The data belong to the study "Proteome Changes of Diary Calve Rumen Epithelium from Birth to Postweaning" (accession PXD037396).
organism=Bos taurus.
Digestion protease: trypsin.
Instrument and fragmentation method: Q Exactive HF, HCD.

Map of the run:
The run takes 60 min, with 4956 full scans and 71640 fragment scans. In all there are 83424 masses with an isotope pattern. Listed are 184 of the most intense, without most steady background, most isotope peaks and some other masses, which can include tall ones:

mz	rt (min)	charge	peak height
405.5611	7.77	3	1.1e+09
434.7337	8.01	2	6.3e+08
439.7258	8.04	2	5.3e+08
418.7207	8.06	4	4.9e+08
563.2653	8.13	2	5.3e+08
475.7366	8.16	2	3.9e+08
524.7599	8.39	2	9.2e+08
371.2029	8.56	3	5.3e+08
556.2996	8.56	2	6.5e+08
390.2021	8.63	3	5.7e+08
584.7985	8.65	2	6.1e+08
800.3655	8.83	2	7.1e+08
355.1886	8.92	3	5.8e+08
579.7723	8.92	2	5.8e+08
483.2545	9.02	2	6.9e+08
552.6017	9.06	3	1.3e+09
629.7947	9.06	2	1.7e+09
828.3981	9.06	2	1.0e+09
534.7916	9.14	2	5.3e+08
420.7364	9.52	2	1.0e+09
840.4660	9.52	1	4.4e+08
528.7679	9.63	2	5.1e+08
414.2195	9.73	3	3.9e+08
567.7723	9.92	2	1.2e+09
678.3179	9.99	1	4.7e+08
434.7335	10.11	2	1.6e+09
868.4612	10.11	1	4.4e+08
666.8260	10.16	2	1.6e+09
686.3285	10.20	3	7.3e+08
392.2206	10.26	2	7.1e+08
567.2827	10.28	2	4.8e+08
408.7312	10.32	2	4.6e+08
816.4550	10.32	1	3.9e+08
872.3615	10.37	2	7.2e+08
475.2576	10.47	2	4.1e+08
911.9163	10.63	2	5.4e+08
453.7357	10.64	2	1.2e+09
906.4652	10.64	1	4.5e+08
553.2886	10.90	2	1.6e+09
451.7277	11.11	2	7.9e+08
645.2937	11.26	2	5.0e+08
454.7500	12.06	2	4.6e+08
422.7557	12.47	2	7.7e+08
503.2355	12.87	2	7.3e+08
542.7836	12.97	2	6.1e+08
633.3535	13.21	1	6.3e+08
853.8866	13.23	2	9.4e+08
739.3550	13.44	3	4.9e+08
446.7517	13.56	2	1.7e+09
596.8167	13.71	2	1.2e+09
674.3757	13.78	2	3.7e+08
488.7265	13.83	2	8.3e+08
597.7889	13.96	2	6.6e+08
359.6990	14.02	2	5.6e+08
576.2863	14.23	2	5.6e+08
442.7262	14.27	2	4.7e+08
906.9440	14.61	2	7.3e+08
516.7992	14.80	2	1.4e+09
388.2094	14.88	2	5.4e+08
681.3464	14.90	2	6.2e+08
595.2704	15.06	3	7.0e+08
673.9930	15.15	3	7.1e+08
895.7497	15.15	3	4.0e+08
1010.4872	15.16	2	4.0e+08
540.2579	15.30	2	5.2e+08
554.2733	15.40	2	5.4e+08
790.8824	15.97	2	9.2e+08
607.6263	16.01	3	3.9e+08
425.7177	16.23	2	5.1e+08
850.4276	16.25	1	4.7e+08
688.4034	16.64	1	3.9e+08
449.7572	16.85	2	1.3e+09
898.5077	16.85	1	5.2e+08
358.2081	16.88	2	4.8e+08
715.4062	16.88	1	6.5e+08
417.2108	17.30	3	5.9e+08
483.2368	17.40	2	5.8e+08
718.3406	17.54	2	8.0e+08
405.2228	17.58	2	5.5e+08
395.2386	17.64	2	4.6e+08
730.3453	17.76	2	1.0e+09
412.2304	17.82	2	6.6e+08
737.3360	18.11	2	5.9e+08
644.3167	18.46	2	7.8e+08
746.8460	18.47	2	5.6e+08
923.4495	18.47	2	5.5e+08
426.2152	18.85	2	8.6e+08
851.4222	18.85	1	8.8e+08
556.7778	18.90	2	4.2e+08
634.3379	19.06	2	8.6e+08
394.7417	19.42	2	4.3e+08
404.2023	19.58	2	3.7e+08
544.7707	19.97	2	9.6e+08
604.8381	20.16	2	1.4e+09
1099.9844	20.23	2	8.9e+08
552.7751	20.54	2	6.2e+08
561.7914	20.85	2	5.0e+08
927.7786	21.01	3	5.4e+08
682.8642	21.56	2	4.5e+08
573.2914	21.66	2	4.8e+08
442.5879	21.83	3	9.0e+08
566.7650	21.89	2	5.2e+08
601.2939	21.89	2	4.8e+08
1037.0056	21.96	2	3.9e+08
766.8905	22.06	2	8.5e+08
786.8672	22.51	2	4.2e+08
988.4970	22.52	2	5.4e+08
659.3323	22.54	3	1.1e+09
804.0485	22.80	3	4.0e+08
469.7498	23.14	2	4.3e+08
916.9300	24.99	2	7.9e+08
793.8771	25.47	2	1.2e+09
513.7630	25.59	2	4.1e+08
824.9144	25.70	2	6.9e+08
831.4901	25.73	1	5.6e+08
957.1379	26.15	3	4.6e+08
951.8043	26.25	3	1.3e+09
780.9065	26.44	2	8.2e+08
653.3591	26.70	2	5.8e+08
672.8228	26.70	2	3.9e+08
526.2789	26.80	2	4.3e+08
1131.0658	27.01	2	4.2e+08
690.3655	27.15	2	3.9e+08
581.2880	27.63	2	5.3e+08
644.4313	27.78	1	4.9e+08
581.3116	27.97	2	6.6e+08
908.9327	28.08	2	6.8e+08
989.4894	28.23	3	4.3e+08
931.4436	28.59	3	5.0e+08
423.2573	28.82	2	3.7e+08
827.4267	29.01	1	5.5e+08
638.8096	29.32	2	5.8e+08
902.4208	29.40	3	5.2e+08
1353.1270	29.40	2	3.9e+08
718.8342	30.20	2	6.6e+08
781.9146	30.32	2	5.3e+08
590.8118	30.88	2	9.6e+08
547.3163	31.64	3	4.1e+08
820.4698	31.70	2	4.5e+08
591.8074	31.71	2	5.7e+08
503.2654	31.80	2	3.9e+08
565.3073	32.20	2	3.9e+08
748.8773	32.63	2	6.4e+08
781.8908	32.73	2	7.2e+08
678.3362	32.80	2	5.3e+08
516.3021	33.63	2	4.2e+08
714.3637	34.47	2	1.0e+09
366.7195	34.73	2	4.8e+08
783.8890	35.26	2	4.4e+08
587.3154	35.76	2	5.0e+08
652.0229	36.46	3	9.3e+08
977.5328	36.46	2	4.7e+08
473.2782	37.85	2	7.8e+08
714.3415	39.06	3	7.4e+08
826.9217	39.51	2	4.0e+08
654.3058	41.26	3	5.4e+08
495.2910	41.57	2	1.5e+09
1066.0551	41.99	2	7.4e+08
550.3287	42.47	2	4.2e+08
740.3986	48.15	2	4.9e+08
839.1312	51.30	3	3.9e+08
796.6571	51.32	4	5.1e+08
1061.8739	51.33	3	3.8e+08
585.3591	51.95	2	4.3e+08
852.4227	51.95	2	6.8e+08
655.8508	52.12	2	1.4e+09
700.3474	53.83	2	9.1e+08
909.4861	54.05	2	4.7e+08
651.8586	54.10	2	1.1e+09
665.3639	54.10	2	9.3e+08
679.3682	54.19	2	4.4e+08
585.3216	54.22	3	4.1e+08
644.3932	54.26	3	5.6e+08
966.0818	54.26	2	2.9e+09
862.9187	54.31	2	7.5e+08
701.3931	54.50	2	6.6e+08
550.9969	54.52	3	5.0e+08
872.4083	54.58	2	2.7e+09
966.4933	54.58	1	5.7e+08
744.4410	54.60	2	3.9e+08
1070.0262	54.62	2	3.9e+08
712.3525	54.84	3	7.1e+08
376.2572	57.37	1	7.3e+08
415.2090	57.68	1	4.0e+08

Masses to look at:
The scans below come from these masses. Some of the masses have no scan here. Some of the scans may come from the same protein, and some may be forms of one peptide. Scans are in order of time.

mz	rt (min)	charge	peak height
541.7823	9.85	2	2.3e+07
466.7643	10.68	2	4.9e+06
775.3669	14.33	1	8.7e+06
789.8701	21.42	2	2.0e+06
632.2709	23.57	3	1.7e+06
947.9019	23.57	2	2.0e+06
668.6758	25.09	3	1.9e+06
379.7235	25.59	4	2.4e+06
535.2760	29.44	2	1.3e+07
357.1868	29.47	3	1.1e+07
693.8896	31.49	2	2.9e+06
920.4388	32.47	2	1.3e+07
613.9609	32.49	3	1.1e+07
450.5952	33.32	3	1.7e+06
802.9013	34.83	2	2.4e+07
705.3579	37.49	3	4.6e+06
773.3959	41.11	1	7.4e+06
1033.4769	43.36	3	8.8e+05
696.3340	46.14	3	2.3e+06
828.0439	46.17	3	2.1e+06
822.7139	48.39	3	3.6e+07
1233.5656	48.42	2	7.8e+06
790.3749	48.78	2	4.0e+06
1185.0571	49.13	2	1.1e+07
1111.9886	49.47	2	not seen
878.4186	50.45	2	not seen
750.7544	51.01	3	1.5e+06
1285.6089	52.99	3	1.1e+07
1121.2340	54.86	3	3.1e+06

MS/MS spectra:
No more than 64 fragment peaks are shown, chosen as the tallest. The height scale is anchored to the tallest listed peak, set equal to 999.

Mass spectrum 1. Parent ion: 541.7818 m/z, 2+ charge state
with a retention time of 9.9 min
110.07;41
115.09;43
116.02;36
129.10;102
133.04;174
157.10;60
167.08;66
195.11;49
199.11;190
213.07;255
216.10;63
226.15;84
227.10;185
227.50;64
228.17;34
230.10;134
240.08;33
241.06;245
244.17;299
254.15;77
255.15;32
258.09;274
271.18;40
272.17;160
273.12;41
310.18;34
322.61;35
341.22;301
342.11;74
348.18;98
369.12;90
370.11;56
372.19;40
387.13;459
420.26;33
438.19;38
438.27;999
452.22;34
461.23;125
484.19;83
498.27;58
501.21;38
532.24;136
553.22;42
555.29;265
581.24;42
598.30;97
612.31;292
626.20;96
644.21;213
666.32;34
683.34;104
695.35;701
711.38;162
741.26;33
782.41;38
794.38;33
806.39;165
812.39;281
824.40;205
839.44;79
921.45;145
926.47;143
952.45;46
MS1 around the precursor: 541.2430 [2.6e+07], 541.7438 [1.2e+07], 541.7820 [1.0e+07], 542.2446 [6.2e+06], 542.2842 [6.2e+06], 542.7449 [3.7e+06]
Rank 1: GVSGAVGP(ox)P(ox)GPR
Confidence in the match: fair
Lower-ranked matches: nothing close
Source protein: Collagen alpha-1(XII) chain (COL12A1, F1N401), if the peptide is right
Ion assignments: 129.10: a2 | 157.10: b2 | 255.15: y2-17 | 272.17: y2 | 372.19: b5 | 555.29: y5 | 612.31: y6 | 711.38: y7 | 782.41: y8 | 839.44: y9 | 926.47: y10

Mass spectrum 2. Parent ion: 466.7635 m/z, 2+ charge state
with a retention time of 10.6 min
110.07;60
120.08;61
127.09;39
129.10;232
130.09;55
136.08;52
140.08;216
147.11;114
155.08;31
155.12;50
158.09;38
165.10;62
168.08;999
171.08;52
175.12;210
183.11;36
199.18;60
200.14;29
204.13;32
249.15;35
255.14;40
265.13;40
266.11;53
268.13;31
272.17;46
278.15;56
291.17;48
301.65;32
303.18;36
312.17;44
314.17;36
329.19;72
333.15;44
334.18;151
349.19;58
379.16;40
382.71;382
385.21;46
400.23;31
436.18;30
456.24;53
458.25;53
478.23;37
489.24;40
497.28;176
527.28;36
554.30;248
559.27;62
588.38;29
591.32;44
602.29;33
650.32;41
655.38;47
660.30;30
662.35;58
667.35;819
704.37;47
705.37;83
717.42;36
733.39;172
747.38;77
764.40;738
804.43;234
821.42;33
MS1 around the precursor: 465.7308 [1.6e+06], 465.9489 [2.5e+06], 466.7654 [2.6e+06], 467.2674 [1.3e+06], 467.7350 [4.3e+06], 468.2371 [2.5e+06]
Rank 1: KAAALEAMK
Confidence in the match: good
Lower-ranked matches: nothing close
Source protein: Stress-induced-phosphoprotein 1 (STIP1, Q3ZBZ8)
Ion assignments: 129.10: y1-18 | 130.09: y1-17 | 147.11: y1 | 183.11: b2-17 | 200.14: b2 | 278.15: y2 | 349.19: y3 | 458.25: precursor-17^2 | 478.23: y4 | 591.32: y5 | 655.38: b7 | 662.35: y6 | 733.39: y7 | 804.43: y8

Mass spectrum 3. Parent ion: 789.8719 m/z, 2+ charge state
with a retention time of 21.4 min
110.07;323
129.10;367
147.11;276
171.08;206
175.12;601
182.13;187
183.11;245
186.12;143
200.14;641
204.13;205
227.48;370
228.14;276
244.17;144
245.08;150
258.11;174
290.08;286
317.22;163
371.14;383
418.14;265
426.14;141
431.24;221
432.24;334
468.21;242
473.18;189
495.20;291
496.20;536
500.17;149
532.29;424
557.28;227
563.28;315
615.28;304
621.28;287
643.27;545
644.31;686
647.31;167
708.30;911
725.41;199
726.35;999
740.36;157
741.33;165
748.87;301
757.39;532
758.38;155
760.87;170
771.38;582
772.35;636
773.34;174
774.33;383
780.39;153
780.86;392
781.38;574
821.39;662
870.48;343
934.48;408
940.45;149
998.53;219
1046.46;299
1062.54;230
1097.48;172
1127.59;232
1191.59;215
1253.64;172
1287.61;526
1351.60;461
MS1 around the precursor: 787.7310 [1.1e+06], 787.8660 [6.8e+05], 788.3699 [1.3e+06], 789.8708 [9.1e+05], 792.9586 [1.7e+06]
Rank 1: QVC(cam)EQLISGQM(ox)NR
Confidence in the match: firm
Lower-ranked matches: nothing close
Source protein: Collagen alpha-1(XII) chain (COL12A1, F1N401)
Ion assignments: 175.12: y1 | 200.14: a2 | 228.14: b2 | 371.14: b3-17 | 418.14: C(cam)EQ internal | 500.17: b4-17 | 557.28: y5-64 | 621.28: y5 | 644.31: y6-64 | 708.30: y6 | 741.33: b6-17 | 757.39: y7-64 | 780.86: precursor-18^2 | 821.39: y7 | 870.48: y8-64 | 934.48: y8 | 940.45: b8-18 | 1062.54: y9 | 1191.59: y10 | 1287.61: y11-64 | 1351.60: y11

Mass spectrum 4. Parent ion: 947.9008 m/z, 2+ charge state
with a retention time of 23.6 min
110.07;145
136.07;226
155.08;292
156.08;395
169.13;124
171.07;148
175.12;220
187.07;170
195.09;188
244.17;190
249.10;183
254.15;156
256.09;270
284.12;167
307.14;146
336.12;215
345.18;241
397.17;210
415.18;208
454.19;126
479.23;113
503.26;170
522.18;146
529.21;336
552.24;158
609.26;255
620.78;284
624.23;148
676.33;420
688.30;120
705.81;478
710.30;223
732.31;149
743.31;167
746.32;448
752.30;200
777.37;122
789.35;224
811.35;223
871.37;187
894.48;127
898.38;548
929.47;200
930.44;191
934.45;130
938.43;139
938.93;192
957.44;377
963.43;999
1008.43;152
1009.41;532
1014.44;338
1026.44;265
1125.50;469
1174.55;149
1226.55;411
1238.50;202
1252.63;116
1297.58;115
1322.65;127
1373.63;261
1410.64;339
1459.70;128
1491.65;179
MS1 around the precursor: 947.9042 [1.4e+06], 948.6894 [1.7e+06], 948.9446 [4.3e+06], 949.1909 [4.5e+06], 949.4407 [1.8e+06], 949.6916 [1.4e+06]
Rank 1: YGDGEFTVQSTTGHC(cam)VH
Confidence in the match: firm
Lower-ranked matches: nothing close
Source protein: Heterogeneous nuclear ribonucleoprotein F (HNRNPF, Q5E9J1)
Ion assignments: 110.07: H immonium | 136.07: Y immonium | 156.08: y1 | 336.12: b3 | 397.17: y3-18 | 415.18: y3 | 454.19: GHC(cam)V internal | 522.18: b5 | 552.24: y4 | 609.26: y5 | 710.30: y6 | 732.31: b14-17^2 | 811.35: y7 | 898.38: y8 | 1008.43: y9-18 | 1009.41: y9-17 | 1026.44: y9 | 1125.50: y10 | 1226.55: y11 | 1373.63: y12

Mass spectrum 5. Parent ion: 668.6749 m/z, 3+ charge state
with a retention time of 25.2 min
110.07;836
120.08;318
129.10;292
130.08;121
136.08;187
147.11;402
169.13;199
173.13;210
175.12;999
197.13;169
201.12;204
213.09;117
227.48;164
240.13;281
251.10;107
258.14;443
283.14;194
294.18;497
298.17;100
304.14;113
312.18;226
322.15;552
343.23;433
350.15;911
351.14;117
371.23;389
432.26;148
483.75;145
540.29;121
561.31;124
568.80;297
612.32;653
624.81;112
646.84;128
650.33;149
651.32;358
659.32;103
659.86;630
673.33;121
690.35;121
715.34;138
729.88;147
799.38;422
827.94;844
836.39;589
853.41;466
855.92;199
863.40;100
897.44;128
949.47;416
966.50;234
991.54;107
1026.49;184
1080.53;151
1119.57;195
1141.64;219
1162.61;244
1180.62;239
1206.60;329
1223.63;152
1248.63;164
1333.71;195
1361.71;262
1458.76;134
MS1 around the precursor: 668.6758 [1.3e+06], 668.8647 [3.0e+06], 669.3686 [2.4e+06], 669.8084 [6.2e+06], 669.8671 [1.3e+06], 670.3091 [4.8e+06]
Rank 1: (+26)-EGHPVTSEPSRPEPAIFK
Confidence in the match: speculative
Lower-ranked matches: nothing close
Source protein: Thiosulfate sulfurtransferase (TST, P00586), if the peptide is right
Ion assignments: 110.07: H immonium | 120.08: F immonium | 129.10: y1-18 | 130.08: y1-17 | 147.11: y1 | 213.09: b2 | 294.18: y2 | 298.17: PVT internal | 322.15: a3 | 350.15: b3 | 715.34: b13^2 | 729.88: y13^2 | 799.38: b15^2 | 827.94: y15^2 | 855.92: b16^2 | 863.40: b8 | 1141.64: y10 | 1458.76: y13

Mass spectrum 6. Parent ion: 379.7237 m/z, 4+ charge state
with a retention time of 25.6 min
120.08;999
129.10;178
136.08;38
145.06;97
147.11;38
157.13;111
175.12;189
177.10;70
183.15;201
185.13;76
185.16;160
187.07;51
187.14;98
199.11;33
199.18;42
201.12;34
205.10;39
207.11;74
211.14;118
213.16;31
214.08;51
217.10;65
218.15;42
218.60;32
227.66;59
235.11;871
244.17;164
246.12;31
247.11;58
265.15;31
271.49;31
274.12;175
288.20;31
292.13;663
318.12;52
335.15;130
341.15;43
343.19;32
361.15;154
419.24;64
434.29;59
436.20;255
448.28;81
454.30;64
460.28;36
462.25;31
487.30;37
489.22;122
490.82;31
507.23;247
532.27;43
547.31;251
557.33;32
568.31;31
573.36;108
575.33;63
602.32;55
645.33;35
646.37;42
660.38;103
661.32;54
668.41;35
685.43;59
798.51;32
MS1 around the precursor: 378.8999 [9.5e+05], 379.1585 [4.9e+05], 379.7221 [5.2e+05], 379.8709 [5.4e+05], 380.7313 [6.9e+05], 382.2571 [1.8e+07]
Rank 1: KVDLTKPLIATC(cam)R with an M+1 precursor
Confidence in the match: firm
Lower-ranked matches: nothing close
Source protein: Thiosulfate sulfurtransferase (TST, P00586)
Ion assignments: 175.12: y1 | 211.14: b2-17 | 218.60: y3^2 | 318.12: y2-17 | 335.15: y2 | 343.19: b3 | 436.20: y3 | 448.28: b8^2 | 489.22: y4-18 | 507.23: y4 | 557.33: b5 | 602.32: y5-18 | 668.41: b6-17 | 685.43: b6

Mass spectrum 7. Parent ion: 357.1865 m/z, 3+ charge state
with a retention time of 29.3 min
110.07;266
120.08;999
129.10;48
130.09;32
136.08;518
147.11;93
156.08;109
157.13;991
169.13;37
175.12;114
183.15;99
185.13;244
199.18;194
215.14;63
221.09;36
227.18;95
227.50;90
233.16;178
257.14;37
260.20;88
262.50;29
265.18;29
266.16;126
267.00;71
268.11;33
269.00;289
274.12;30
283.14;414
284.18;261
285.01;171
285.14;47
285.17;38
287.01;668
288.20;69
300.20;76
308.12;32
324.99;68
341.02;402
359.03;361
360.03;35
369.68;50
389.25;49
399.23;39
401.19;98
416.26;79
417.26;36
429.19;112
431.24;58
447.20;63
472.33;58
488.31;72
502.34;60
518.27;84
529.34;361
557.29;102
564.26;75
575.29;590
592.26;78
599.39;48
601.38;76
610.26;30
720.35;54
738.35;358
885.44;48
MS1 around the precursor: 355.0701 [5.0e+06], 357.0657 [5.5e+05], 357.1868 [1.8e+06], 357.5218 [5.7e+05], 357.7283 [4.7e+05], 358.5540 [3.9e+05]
Rank 1: ALFYGSFHK
Confidence in the match: firm
Lower-ranked matches: nothing close
Source protein: Collagen alpha-1(XII) chain (COL12A1, F1N401)
Ion assignments: 110.07: H immonium | 120.08: F immonium | 129.10: y1-18 | 130.09: y1-17 | 136.08: Y immonium | 147.11: y1 | 157.13: a2 | 185.13: b2 | 221.09: YG internal | 257.14: FH-28 internal | 266.16: y2-18 | 284.18: y2 | 285.14: FH internal | 308.12: YGS internal | 369.68: y6^2 | 429.19: GSFH internal | 431.24: y3 | 518.27: y4 | 557.29: y5-18 | 575.29: y5 | 720.35: y6-18 | 738.35: y6 | 885.44: y7

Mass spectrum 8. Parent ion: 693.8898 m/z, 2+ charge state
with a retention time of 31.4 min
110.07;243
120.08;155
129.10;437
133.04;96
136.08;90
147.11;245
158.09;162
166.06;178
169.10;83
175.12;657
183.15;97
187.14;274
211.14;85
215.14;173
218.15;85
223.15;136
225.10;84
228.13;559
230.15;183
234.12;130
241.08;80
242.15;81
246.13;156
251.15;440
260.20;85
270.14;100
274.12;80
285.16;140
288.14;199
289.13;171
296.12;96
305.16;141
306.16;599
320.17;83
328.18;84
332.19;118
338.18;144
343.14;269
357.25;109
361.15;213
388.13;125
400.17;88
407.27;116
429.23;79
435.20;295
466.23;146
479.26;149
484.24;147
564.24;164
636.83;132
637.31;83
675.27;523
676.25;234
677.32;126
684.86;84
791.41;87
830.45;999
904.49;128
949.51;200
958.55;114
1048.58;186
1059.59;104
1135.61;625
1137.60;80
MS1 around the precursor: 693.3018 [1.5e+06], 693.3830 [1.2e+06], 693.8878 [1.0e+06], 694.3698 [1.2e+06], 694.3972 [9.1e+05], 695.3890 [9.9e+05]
Rank 1: VDLTKPLIATC(cam)R
Confidence in the match: fair
Lower-ranked matches: LHSVC(cam)TLSTVLR with an M+1 precursor - speculative
The fragments do not clearly separate these candidates.
Source protein: Thiosulfate sulfurtransferase (TST, P00586), if the peptide is right
Ion assignments, taking the likeliest candidate: 133.04: C(cam) immonium | 158.09: y1-17 | 175.12: y1 | 328.18: b3 | 429.23: b4 | 830.45: y7 | 958.55: y8 | 1059.59: y9

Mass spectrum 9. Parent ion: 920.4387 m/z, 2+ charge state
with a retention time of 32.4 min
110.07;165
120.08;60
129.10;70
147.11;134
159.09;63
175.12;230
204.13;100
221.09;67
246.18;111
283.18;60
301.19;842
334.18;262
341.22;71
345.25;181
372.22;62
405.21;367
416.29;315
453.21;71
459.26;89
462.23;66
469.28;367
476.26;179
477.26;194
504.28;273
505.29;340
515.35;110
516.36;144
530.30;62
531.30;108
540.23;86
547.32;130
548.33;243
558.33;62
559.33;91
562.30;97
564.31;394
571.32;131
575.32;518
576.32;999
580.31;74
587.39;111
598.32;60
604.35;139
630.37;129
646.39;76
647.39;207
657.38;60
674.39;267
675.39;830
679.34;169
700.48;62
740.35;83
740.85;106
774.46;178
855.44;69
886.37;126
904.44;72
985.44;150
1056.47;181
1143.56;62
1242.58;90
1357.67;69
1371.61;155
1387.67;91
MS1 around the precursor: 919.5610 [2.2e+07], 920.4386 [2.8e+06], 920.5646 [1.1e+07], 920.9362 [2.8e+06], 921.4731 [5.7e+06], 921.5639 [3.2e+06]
Rank 1: DVTHSTMNVAWEPAPGK
Confidence in the match: firm
Lower-ranked matches: nothing close
Source protein: Collagen alpha-1(XII) chain (COL12A1, F1N401)
Ion assignments: 110.07: H immonium | 129.10: y1-18 | 147.11: y1 | 159.09: W immonium | 204.13: y2 | 283.18: y3-18 | 301.19: y3 | 372.22: y4 | 453.21: b4 | 469.28: y5 | 540.23: b5 | 580.31: y6-18 | 598.32: y6 | 855.44: y8 | 886.37: b8 | 985.44: b9 | 1056.47: b10 | 1371.61: b12 | 1387.67: y13

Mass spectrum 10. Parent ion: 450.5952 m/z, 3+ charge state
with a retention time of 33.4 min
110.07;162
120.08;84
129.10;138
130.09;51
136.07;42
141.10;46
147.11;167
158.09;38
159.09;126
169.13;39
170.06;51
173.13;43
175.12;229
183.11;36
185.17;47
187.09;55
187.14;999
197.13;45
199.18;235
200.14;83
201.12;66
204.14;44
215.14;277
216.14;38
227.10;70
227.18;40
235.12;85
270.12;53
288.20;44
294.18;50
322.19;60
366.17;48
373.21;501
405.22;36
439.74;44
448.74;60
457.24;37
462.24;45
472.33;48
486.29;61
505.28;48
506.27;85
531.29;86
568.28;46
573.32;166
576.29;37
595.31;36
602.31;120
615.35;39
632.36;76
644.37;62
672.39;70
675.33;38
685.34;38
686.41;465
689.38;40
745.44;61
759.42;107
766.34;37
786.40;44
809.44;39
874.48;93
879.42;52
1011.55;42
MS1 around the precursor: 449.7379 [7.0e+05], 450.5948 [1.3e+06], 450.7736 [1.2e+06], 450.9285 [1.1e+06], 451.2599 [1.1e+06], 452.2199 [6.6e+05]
Rank 1: KLPHELC(cam)ALIR
Confidence in the match: good
Lower-ranked matches: nothing close
Source protein: Mitochondrial-processing peptidase subunit alpha (PMPCA, Q0P5M8)
Ion assignments: 110.07: H immonium | 158.09: y1-17 | 175.12: y1 | 288.20: y2 | 439.74: b7^2 | 472.33: y4 | 506.27: y8^2 | 632.36: y5 | 745.44: y6 | 874.48: y7 | 1011.55: y8

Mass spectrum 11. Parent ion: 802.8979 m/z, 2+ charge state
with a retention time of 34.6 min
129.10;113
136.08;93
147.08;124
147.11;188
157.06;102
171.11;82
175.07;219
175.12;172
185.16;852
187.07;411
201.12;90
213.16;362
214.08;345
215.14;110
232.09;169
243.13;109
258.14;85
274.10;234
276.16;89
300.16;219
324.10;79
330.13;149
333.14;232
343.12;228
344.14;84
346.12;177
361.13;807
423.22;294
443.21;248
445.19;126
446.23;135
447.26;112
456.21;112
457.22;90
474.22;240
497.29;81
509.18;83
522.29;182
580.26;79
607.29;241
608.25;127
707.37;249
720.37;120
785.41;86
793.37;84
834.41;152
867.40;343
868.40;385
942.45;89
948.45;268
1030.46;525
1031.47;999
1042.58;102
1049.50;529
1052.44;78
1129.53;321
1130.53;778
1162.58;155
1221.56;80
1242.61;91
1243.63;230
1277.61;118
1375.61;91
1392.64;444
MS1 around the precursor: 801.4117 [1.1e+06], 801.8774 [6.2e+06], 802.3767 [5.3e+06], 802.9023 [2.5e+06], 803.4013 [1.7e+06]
Rank 1: IVDDLTNNLC(cam)NSVK
Confidence in the match: firm
Lower-ranked matches: nothing close
Source protein: Collagen alpha-1(XII) chain (COL12A1, F1N401)
Ion assignments: 129.10: y1-18 | 147.11: y1 | 185.16: a2 | 213.16: b2 | 330.13: VDD internal | 344.14: DDL internal | 443.21: b4 | 445.19: DDLT internal | 447.26: y4 | 607.29: y5 | 720.37: y6 | 834.41: y7 | 868.40: b8-17 | 948.45: y8 | 1049.50: y9 | 1162.58: y10 | 1277.61: y11 | 1375.61: y12-17 | 1392.64: y12
Another precursor seems to contribute: SSGEIVYC(cam)GQVFEK [z=2] - 175.07: b2 | 232.09: b3 | 276.16: y2 | 361.13: b4 | 423.22: y3 | 474.22: b5 | 522.29: y4 | 707.37: y6 | 867.40: y7 | 1030.46: y8 | 1129.53: y9 | 1242.61: y10

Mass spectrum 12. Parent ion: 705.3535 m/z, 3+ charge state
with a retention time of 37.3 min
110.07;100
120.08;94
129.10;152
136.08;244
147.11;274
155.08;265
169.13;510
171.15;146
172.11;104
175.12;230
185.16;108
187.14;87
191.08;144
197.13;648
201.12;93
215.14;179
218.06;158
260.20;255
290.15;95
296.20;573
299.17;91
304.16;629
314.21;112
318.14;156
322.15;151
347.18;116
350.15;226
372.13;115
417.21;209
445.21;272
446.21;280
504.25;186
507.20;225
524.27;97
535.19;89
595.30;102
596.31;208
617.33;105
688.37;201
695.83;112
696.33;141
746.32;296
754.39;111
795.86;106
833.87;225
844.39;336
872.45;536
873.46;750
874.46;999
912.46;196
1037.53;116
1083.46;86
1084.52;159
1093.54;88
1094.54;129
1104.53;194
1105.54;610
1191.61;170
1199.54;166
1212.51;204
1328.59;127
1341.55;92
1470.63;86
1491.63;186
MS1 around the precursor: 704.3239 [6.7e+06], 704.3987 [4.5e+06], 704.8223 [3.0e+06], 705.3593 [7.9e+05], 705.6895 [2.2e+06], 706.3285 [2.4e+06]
Rank 1: ITVIPVYEDGDGTHLTGNGR
Confidence in the match: firm
Lower-ranked matches: nothing close
Source protein: Collagen alpha-1(XII) chain (COL12A1, F1N401)
Ion assignments: 110.07: H immonium | 136.08: Y immonium | 175.12: y1 | 187.14: a2 | 197.13: b2-18 | 215.14: b2 | 296.20: b3-18 | 314.21: b3 | 504.25: y5 | 617.33: y6 | 746.32: y14^2 | 754.39: y7 | 795.86: y15^2 | 844.39: y16^2 | 912.46: y9 | 1084.52: y11 | 1199.54: y12 | 1328.59: y13 | 1491.63: y14

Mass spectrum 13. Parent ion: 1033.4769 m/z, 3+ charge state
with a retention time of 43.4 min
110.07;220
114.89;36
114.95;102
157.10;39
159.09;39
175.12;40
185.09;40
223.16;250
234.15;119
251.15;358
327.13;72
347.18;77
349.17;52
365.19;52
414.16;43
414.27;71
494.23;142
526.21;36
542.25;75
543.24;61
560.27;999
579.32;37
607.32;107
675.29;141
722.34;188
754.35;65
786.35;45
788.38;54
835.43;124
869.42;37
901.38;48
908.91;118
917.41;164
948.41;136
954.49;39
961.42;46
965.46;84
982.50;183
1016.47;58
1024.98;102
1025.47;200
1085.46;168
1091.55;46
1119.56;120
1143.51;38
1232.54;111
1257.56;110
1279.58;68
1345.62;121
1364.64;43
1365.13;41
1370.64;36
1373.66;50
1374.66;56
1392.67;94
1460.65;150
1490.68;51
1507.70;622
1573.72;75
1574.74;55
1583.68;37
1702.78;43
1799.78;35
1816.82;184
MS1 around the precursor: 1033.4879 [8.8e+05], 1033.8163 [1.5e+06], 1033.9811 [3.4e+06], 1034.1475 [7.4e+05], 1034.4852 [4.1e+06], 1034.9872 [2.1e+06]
Rank 1: SPWGC(cam)VGHGALYHSQSPEAFFAHC(cam)PGIK with an M+1 precursor
Confidence in the match: speculative
Lower-ranked matches: nothing close
Source protein: 2-oxoisovalerate dehydrogenase subunit beta, mitochondrial (BCKDHB, P21839), if the peptide is right
Ion assignments: 110.07: H immonium | 157.10: a2 | 159.09: W immonium | 185.09: b2 | 414.27: y4 | 722.34: y13-17^2 | 786.35: y14-17^2 | 1373.66: y12 | 1374.66: y12 M+1

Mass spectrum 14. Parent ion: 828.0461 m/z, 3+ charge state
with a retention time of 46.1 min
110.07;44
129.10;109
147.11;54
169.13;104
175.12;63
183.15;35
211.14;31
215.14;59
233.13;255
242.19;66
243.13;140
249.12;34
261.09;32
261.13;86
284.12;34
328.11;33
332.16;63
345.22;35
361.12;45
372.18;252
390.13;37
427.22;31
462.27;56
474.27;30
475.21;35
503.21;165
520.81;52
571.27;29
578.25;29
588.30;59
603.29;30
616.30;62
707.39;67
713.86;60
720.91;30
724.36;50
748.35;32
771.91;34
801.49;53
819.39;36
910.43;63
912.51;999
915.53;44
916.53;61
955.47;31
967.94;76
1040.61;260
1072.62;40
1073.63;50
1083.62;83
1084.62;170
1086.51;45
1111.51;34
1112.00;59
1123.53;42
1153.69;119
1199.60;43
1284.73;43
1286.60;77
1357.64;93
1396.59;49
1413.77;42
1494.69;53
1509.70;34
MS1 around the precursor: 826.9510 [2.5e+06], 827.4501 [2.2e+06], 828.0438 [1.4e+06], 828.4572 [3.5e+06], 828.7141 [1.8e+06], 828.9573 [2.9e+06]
Rank 1: M(ox)IATDPDDIHAYNVADFDSLSR
Confidence in the match: firm
Lower-ranked matches: nothing close
Source protein: Collagen alpha-1(XII) chain (COL12A1, F1N401)
Ion assignments: 110.07: H immonium | 175.12: y1 | 233.13: a2 | 261.13: b2 | 328.11: DPD internal | 332.16: b3 | 462.27: y4 | 578.25: PDDIH internal | 724.36: y6 | 910.43: y8 | 967.94: y17^2 | 1111.51: y20^2 | 1123.53: y10 | 1286.60: y11 | 1357.64: y12 | 1494.69: y13

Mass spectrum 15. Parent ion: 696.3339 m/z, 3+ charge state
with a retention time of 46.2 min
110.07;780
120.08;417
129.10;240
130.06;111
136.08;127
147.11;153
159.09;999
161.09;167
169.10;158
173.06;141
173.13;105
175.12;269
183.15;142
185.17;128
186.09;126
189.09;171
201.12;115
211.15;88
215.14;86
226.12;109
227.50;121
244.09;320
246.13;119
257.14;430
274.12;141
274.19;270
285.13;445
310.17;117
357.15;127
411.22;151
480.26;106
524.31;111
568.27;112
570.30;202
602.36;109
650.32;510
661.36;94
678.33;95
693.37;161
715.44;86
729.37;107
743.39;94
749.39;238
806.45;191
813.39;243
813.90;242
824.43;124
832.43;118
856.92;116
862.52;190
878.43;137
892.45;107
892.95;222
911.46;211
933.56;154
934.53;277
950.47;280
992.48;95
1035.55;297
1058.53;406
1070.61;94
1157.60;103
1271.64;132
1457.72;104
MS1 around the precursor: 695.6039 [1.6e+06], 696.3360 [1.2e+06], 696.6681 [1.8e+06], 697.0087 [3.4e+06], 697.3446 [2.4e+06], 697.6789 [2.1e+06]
Rank 1: TSWSPAGENVFSYHITYK
Confidence in the match: firm
Lower-ranked matches: nothing close
Source protein: Collagen alpha-1(XII) chain (COL12A1, F1N401)
Ion assignments: 110.07: H immonium | 120.08: F immonium | 129.10: y1-18 | 136.08: Y immonium | 147.11: y1 | 159.09: W immonium | 161.09: a2 | 169.10: PA internal | 189.09: b2 | 215.14: IT internal | 226.12: PAG internal | 244.09: EN internal | 246.13: SW-28 internal | 274.12: SW internal | 310.17: y2 | 357.15: b3-18 | 411.22: y3 | 524.31: y4 | 568.27: PAGENV internal | 570.30: y9-18^2 | 661.36: y5 | 729.37: y12^2 | 813.39: y14^2 | 824.43: y6 | 856.92: y15^2 | 911.46: y7 | 1058.53: y8 | 1157.60: y9 | 1271.64: y10 | 1457.72: y12

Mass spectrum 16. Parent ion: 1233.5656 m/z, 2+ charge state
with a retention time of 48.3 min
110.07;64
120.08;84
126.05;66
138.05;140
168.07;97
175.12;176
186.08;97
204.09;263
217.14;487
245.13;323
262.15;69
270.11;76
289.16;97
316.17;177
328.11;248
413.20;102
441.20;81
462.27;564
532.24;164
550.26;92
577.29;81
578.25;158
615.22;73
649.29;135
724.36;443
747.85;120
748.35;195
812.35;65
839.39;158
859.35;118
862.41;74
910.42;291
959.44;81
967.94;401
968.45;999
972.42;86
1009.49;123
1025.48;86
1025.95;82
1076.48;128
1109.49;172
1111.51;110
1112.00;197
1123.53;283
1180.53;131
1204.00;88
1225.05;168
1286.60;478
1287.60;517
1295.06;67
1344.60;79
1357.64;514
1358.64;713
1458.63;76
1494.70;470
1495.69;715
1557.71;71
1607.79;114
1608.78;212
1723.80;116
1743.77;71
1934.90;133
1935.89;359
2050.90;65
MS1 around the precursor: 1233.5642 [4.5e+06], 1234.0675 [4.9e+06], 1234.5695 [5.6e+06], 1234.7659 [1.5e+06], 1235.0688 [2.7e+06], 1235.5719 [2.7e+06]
Relative to scan 14, the neutral mass is about 16.00 Da lighter. The peaks in common include scan 14's y6, y8, y10, y11, y12, y13, y17^2 and y20^2. Moved by the same mass: scan 14's b2 to 245.13, b3 to 316.17.
Rank 1: MIATDPDDIHAYNVADFDSLSR
Confidence in the match: firm
Lower-ranked matches: nothing close
Source protein: Collagen alpha-1(XII) chain (COL12A1, F1N401)
Ion assignments: 110.07: H immonium | 120.08: F immonium | 175.12: y1 | 217.14: a2 | 245.13: b2 | 262.15: y2 | 316.17: b3 | 328.11: DPD internal | 441.20: PDDI internal | 462.27: y4 | 532.24: b5 | 577.29: y5 | 578.25: PDDIH internal | 649.29: PDDIHA internal | 724.36: y6 | 747.85: y13^2 | 748.35: y13^2 M+1 | 839.39: y7 | 859.35: b8 | 910.42: y8 | 959.44: y17-17^2 | 967.94: y17^2 | 972.42: b9 | 1009.49: y9 | 1109.49: b10 | 1111.51: y20^2 | 1112.00: y20^2 M+1 | 1123.53: y10 | 1180.53: b11 | 1225.05: precursor-17^2 | 1286.60: y11 | 1287.60: y11 M+1 | 1357.64: y12 | 1358.64: y12 M+1 | 1494.70: y13 | 1495.69: y13 M+1 | 1607.79: y14 | 1934.90: y17

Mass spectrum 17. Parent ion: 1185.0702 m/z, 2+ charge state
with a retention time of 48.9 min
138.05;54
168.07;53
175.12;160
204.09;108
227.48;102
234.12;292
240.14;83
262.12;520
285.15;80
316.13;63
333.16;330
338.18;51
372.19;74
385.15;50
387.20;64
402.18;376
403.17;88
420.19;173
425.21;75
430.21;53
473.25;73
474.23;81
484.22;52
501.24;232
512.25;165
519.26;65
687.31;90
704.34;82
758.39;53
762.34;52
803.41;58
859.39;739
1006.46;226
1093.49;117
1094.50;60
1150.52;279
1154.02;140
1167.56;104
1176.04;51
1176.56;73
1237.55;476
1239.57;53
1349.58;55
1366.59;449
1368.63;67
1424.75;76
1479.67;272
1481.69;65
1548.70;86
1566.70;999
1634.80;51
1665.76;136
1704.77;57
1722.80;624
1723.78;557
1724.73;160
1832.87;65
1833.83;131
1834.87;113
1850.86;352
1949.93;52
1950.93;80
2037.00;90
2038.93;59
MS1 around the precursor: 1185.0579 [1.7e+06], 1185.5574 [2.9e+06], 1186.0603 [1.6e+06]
Rank 1: NFASVQGVSLESGSFPSYSSYR
Confidence in the match: good
Lower-ranked matches: nothing close
Source protein: Collagen alpha-1(XII) chain (COL12A1, F1N401)
Ion assignments: 175.12: y1 | 234.12: a2 | 262.12: b2 | 285.15: VQG internal | 316.13: b3-17 | 333.16: b3 | 338.18: y2 | 372.19: SVQG internal | 402.18: b4-18 | 420.19: b4 | 425.21: y3 | 501.24: b5-18 | 512.25: y4 | 519.26: b5 | 687.31: b7-17 | 704.34: b7 | 762.34: y6 | 803.41: b8 | 859.39: y7 | 1006.46: y8 | 1093.49: y9 | 1150.52: y10 | 1176.04: precursor-18^2 | 1176.56: precursor-17^2 | 1237.55: y11 | 1349.58: y12-17 | 1366.59: y12 | 1479.67: y13 | 1548.70: y14-18 | 1566.70: y14 | 1665.76: y15 | 1704.77: y16-18 | 1722.80: y16 | 1833.83: y17-17 | 1850.86: y17 | 1949.93: y18 | 1950.93: y18 M+1

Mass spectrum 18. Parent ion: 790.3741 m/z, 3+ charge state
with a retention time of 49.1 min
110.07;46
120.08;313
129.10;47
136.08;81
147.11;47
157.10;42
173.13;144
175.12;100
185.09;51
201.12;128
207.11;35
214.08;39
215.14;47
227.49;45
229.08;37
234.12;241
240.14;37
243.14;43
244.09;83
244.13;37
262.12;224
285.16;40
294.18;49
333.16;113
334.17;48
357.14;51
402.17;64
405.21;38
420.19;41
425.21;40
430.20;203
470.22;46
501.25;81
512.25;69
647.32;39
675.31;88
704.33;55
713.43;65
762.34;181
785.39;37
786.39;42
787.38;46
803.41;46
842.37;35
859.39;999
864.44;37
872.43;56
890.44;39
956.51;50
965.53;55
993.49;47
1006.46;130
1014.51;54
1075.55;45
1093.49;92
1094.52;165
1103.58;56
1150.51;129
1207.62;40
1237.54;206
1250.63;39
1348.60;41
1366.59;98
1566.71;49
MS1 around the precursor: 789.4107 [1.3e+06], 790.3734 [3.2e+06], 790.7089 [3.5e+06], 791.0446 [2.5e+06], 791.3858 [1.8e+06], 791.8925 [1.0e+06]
The same neutral mass as scan 17, at another charge and at about the same time. Shared peaks include that scan's y6, y7, y8, y9, y10, y11, y12 and y14.
Rank 1: NFASVQGVSLESGSFPSYSSYR
Confidence in the match: firm
Lower-ranked matches: nothing close
Source protein: Collagen alpha-1(XII) chain (COL12A1, F1N401)
Ion assignments: 120.08: F immonium | 129.10: GV-28 internal | 136.08: Y immonium | 157.10: GV internal | 173.13: SL-28 internal | 175.12: y1 | 185.09: PS internal | 201.12: SL internal | 234.12: a2 | 243.14: LE internal | 262.12: b2 | 285.16: VQG internal | 333.16: b3 | 402.17: b4-18 | 405.21: FASV internal | 420.19: b4 | 425.21: y3 | 430.20: y7^2 | 501.25: b5-18 | 512.25: y4 | 647.32: b6 | 675.31: y5 | 704.33: b7 | 762.34: y6 | 785.39: b8-18 | 786.39: b8-17 | 803.41: b8 | 842.37: y7-17 | 859.39: y7 | 872.43: b9-18 | 890.44: b9 | 1006.46: y8 | 1093.49: y9 | 1150.51: y10 | 1237.54: y11 | 1348.60: y12-18 | 1366.59: y12 | 1566.71: y14

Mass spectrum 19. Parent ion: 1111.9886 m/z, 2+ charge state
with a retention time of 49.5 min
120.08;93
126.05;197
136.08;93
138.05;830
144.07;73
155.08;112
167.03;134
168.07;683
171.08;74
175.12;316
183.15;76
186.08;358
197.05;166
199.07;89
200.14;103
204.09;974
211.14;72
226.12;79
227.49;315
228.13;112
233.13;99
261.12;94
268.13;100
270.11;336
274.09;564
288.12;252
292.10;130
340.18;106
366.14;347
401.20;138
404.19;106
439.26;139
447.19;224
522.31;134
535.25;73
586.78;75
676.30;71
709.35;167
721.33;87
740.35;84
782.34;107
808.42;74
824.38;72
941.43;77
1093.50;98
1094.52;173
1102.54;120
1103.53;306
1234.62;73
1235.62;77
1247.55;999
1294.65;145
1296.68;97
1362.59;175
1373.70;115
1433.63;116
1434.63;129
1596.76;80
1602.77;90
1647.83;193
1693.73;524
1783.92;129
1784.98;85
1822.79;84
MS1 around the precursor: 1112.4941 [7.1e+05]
Rank 1: DTALEPYADPYYDYEIER
Confidence in the match: firm
Lower-ranked matches: nothing close
Source protein: Zinc finger CCCH-type containing 18 (ZC3H18, G3MX37)
Ion assignments: 136.08: Y immonium | 175.12: y1 | 199.07: b2-18 | 270.11: b3-18 | 288.12: b3 | 340.18: LEP internal | 401.20: b4 | 447.19: PYAD internal | 709.35: y5 | 824.38: y6 | 1247.55: y9 | 1362.59: y10 | 1433.63: y11 | 1434.63: y11 M+1 | 1693.73: y13 | 1822.79: y14

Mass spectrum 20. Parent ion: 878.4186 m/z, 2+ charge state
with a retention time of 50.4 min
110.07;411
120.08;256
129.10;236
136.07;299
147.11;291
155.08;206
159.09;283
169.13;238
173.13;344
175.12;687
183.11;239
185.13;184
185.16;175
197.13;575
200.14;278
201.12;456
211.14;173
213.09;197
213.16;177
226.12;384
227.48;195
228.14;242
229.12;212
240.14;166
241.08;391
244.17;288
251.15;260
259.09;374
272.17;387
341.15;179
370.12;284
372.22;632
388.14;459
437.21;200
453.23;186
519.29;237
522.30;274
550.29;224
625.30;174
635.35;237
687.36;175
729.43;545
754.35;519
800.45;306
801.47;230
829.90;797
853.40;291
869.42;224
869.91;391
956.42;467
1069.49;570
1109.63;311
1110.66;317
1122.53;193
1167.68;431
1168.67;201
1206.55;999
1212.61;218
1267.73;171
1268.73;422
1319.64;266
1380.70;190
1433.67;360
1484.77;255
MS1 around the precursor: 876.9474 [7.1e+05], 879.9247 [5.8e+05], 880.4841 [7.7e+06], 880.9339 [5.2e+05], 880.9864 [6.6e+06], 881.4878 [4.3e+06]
Rank 1: PPQNIHISDEWYTR
Confidence in the match: firm
Lower-ranked matches: nothing close
Source protein: Collagen alpha-1(XII) chain (COL12A1, F1N401)
Ion assignments: 110.07: H immonium | 136.07: Y immonium | 159.09: W immonium | 175.12: y1 | 437.21: b4 | 522.30: a5 | 550.29: b5 | 625.30: y4 | 687.36: b6 | 754.35: y5 | 800.45: b7 | 829.90: y13^2 | 869.42: precursor-18^2 | 869.91: precursor-17^2 | 956.42: y7 | 1069.49: y8 | 1206.55: y9 | 1319.64: y10 | 1433.67: y11

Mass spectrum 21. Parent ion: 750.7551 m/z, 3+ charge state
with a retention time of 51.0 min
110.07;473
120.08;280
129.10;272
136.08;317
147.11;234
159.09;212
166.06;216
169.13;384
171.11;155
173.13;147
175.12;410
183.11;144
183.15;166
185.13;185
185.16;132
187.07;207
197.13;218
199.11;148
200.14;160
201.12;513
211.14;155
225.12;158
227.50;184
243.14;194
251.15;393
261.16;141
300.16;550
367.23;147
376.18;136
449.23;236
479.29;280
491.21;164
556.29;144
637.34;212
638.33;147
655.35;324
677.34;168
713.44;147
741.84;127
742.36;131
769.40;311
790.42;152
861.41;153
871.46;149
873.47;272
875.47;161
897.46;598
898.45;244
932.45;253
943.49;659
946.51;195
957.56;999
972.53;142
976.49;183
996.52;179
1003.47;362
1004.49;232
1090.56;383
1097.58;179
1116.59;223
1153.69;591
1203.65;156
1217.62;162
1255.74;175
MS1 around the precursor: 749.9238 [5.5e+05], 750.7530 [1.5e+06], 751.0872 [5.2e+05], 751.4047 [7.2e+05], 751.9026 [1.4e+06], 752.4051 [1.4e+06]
Rank 1: IHGFTVNQVTPVPELSLTAVK
Confidence in the match: good
Lower-ranked matches: nothing close
Source protein: Pitrilysin metalloproteinase 1 (PITRM1, F1MFA3)
Ion assignments: 110.07: H immonium | 120.08: F immonium | 129.10: y1-18 | 147.11: y1 | 201.12: y4-17^2 | 251.15: b2 | 449.23: b8^2 | 479.29: y9^2 | 556.29: b5 | 637.34: b6-18 | 655.35: b6 | 769.40: b7 | 897.46: b8 | 957.56: y9 | 996.52: b9 | 1097.58: b10 | 1153.69: y11

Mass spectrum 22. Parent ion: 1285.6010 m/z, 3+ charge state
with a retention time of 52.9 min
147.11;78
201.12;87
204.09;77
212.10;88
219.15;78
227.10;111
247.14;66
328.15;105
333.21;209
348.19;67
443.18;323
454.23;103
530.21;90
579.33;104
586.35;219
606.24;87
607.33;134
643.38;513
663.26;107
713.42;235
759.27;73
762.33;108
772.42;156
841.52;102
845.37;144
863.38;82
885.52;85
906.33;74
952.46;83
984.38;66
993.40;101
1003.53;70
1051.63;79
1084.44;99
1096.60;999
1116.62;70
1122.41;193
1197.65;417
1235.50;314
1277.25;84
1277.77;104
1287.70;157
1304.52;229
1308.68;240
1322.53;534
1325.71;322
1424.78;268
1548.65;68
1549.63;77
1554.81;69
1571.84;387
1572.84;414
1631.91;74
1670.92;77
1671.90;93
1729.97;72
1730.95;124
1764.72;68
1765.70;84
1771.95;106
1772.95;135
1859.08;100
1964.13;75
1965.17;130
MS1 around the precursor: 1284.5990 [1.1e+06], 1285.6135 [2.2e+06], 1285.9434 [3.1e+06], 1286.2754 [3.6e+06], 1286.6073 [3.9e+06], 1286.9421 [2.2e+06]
Rank 1: GSETSHC(cam)FTDLSPETDYGVTVFVQTPNLEGPGVSVK
Confidence in the match: firm
Lower-ranked matches: nothing close
Source protein: Collagen alpha-1(XII) chain (COL12A1, F1N401)
Ion assignments: 147.11: y1 | 201.12: LS internal | 212.10: PN internal | 219.15: VF-28 internal | 227.10: PE internal | 247.14: VF internal | 328.15: PET internal | 333.21: y3 | 348.19: TVF internal | 443.18: PETD internal | 454.23: PNLE internal | 586.35: y6 | 606.24: PETDY internal | 643.38: y7 | 663.26: PETDYG internal | 759.27: b7 | 772.42: y8 | 885.52: y9 | 906.33: b8 | 1096.60: y11 | 1122.41: b10 | 1197.65: y12 | 1235.50: b11 | 1304.52: b12-18 | 1308.68: y13-17 | 1322.53: b12 | 1325.71: y13 | 1424.78: y14 | 1548.65: b14 | 1554.81: y15-17 | 1571.84: y15 | 1572.84: y15 M+1 | 1670.92: y16 | 1764.72: b16 | 1771.95: y17 | 1772.95: y17 M+1

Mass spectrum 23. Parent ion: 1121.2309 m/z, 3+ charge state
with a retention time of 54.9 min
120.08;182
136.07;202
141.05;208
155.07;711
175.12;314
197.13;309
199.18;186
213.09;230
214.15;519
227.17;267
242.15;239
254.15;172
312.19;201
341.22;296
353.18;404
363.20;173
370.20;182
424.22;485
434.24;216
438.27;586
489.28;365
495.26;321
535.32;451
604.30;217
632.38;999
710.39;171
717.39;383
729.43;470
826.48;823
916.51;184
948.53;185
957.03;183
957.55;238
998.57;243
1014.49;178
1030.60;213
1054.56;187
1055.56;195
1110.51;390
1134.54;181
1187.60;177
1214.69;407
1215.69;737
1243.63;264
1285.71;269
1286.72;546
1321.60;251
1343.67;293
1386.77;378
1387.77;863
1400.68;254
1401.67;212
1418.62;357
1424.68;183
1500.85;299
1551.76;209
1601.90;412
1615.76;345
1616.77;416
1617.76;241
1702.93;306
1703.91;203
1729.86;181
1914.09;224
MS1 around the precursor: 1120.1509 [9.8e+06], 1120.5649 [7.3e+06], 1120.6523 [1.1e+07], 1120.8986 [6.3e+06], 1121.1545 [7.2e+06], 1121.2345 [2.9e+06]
Rank 1: IMTTLSVLLGVDLGSMDEEEEVATPPPPPPPK with an M+2 precursor
Confidence in the match: good
Lower-ranked matches: nothing close
Source protein: Stress-induced-phosphoprotein 1 (STIP1, Q3ZBZ8)
Ion assignments: 341.22: y3 | 438.27: y4 | 535.32: y5 | 632.38: y6 | 729.43: y7 | 826.48: y8 | 998.57: y10 | 1400.68: y27^2 | 1500.85: b15

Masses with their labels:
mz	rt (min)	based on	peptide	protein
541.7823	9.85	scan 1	GVSGAVGP(ox)P(ox)GPR (uncertain)	COL12A1, if the peptide is right
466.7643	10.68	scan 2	KAAALEAMK	STIP1
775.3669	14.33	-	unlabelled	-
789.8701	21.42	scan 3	QVC(cam)EQLISGQM(ox)NR	COL12A1
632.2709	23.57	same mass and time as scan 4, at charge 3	YGDGEFTVQSTTGHC(cam)VH	HNRNPF
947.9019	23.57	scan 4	YGDGEFTVQSTTGHC(cam)VH	HNRNPF
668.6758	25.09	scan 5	(+26)-EGHPVTSEPSRPEPAIFK (only a guess)	TST, if the peptide is right
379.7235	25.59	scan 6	KVDLTKPLIATC(cam)R with an M+1 precursor	TST
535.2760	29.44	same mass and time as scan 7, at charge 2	ALFYGSFHK	COL12A1
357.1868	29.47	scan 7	ALFYGSFHK	COL12A1
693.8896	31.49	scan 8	VDLTKPLIATC(cam)R (uncertain)	TST, if the peptide is right
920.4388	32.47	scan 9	DVTHSTMNVAWEPAPGK	COL12A1
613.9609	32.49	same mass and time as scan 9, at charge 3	DVTHSTMNVAWEPAPGK	COL12A1
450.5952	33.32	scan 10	KLPHELC(cam)ALIR	PMPCA
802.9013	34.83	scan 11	IVDDLTNNLC(cam)NSVK	COL12A1
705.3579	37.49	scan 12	ITVIPVYEDGDGTHLTGNGR	COL12A1
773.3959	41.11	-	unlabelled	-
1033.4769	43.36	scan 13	SPWGC(cam)VGHGALYHSQSPEAFFAHC(cam)PGIK with an M+1 precursor (only a guess)	BCKDHB, if the peptide is right
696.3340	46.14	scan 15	TSWSPAGENVFSYHITYK	COL12A1
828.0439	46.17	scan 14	M(ox)IATDPDDIHAYNVADFDSLSR	COL12A1
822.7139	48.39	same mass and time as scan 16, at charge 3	MIATDPDDIHAYNVADFDSLSR	COL12A1
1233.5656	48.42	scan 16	MIATDPDDIHAYNVADFDSLSR	COL12A1
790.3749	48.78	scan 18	NFASVQGVSLESGSFPSYSSYR	COL12A1
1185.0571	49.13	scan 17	NFASVQGVSLESGSFPSYSSYR	COL12A1
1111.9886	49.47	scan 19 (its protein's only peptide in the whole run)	DTALEPYADPYYDYEIER	ZC3H18 (rests on one peptide)
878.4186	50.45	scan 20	PPQNIHISDEWYTR	COL12A1
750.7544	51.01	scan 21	IHGFTVNQVTPVPELSLTAVK	PITRM1
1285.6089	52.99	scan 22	GSETSHC(cam)FTDLSPETDYGVTVFVQTPNLEGPGVSVK	COL12A1
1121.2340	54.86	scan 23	IMTTLSVLLGVDLGSMDEEEEVATPPPPPPPK with an M+2 precursor	STIP1

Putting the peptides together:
- Scans 2 and 23: 2 peptides of Stress-induced-phosphoprotein 1 (STIP1, Q3ZBZ8). These scans cover residues 175-206 and 434-442 of its 543 residues.
- Scans 3, 7, 9, 11, 12, 14, 15, 16, 17, 18, 20 and 22: 10 peptides of Collagen alpha-1(XII) chain (COL12A1, F1N401). These scans cover residues 650-667, 1345-1380, 1576-1592, 2095-2114, 2120-2133, 2254-2289, 2535-2556, 2644-2652 and 2912-2924 of its 3065 residues. Scan 1 may belong here too.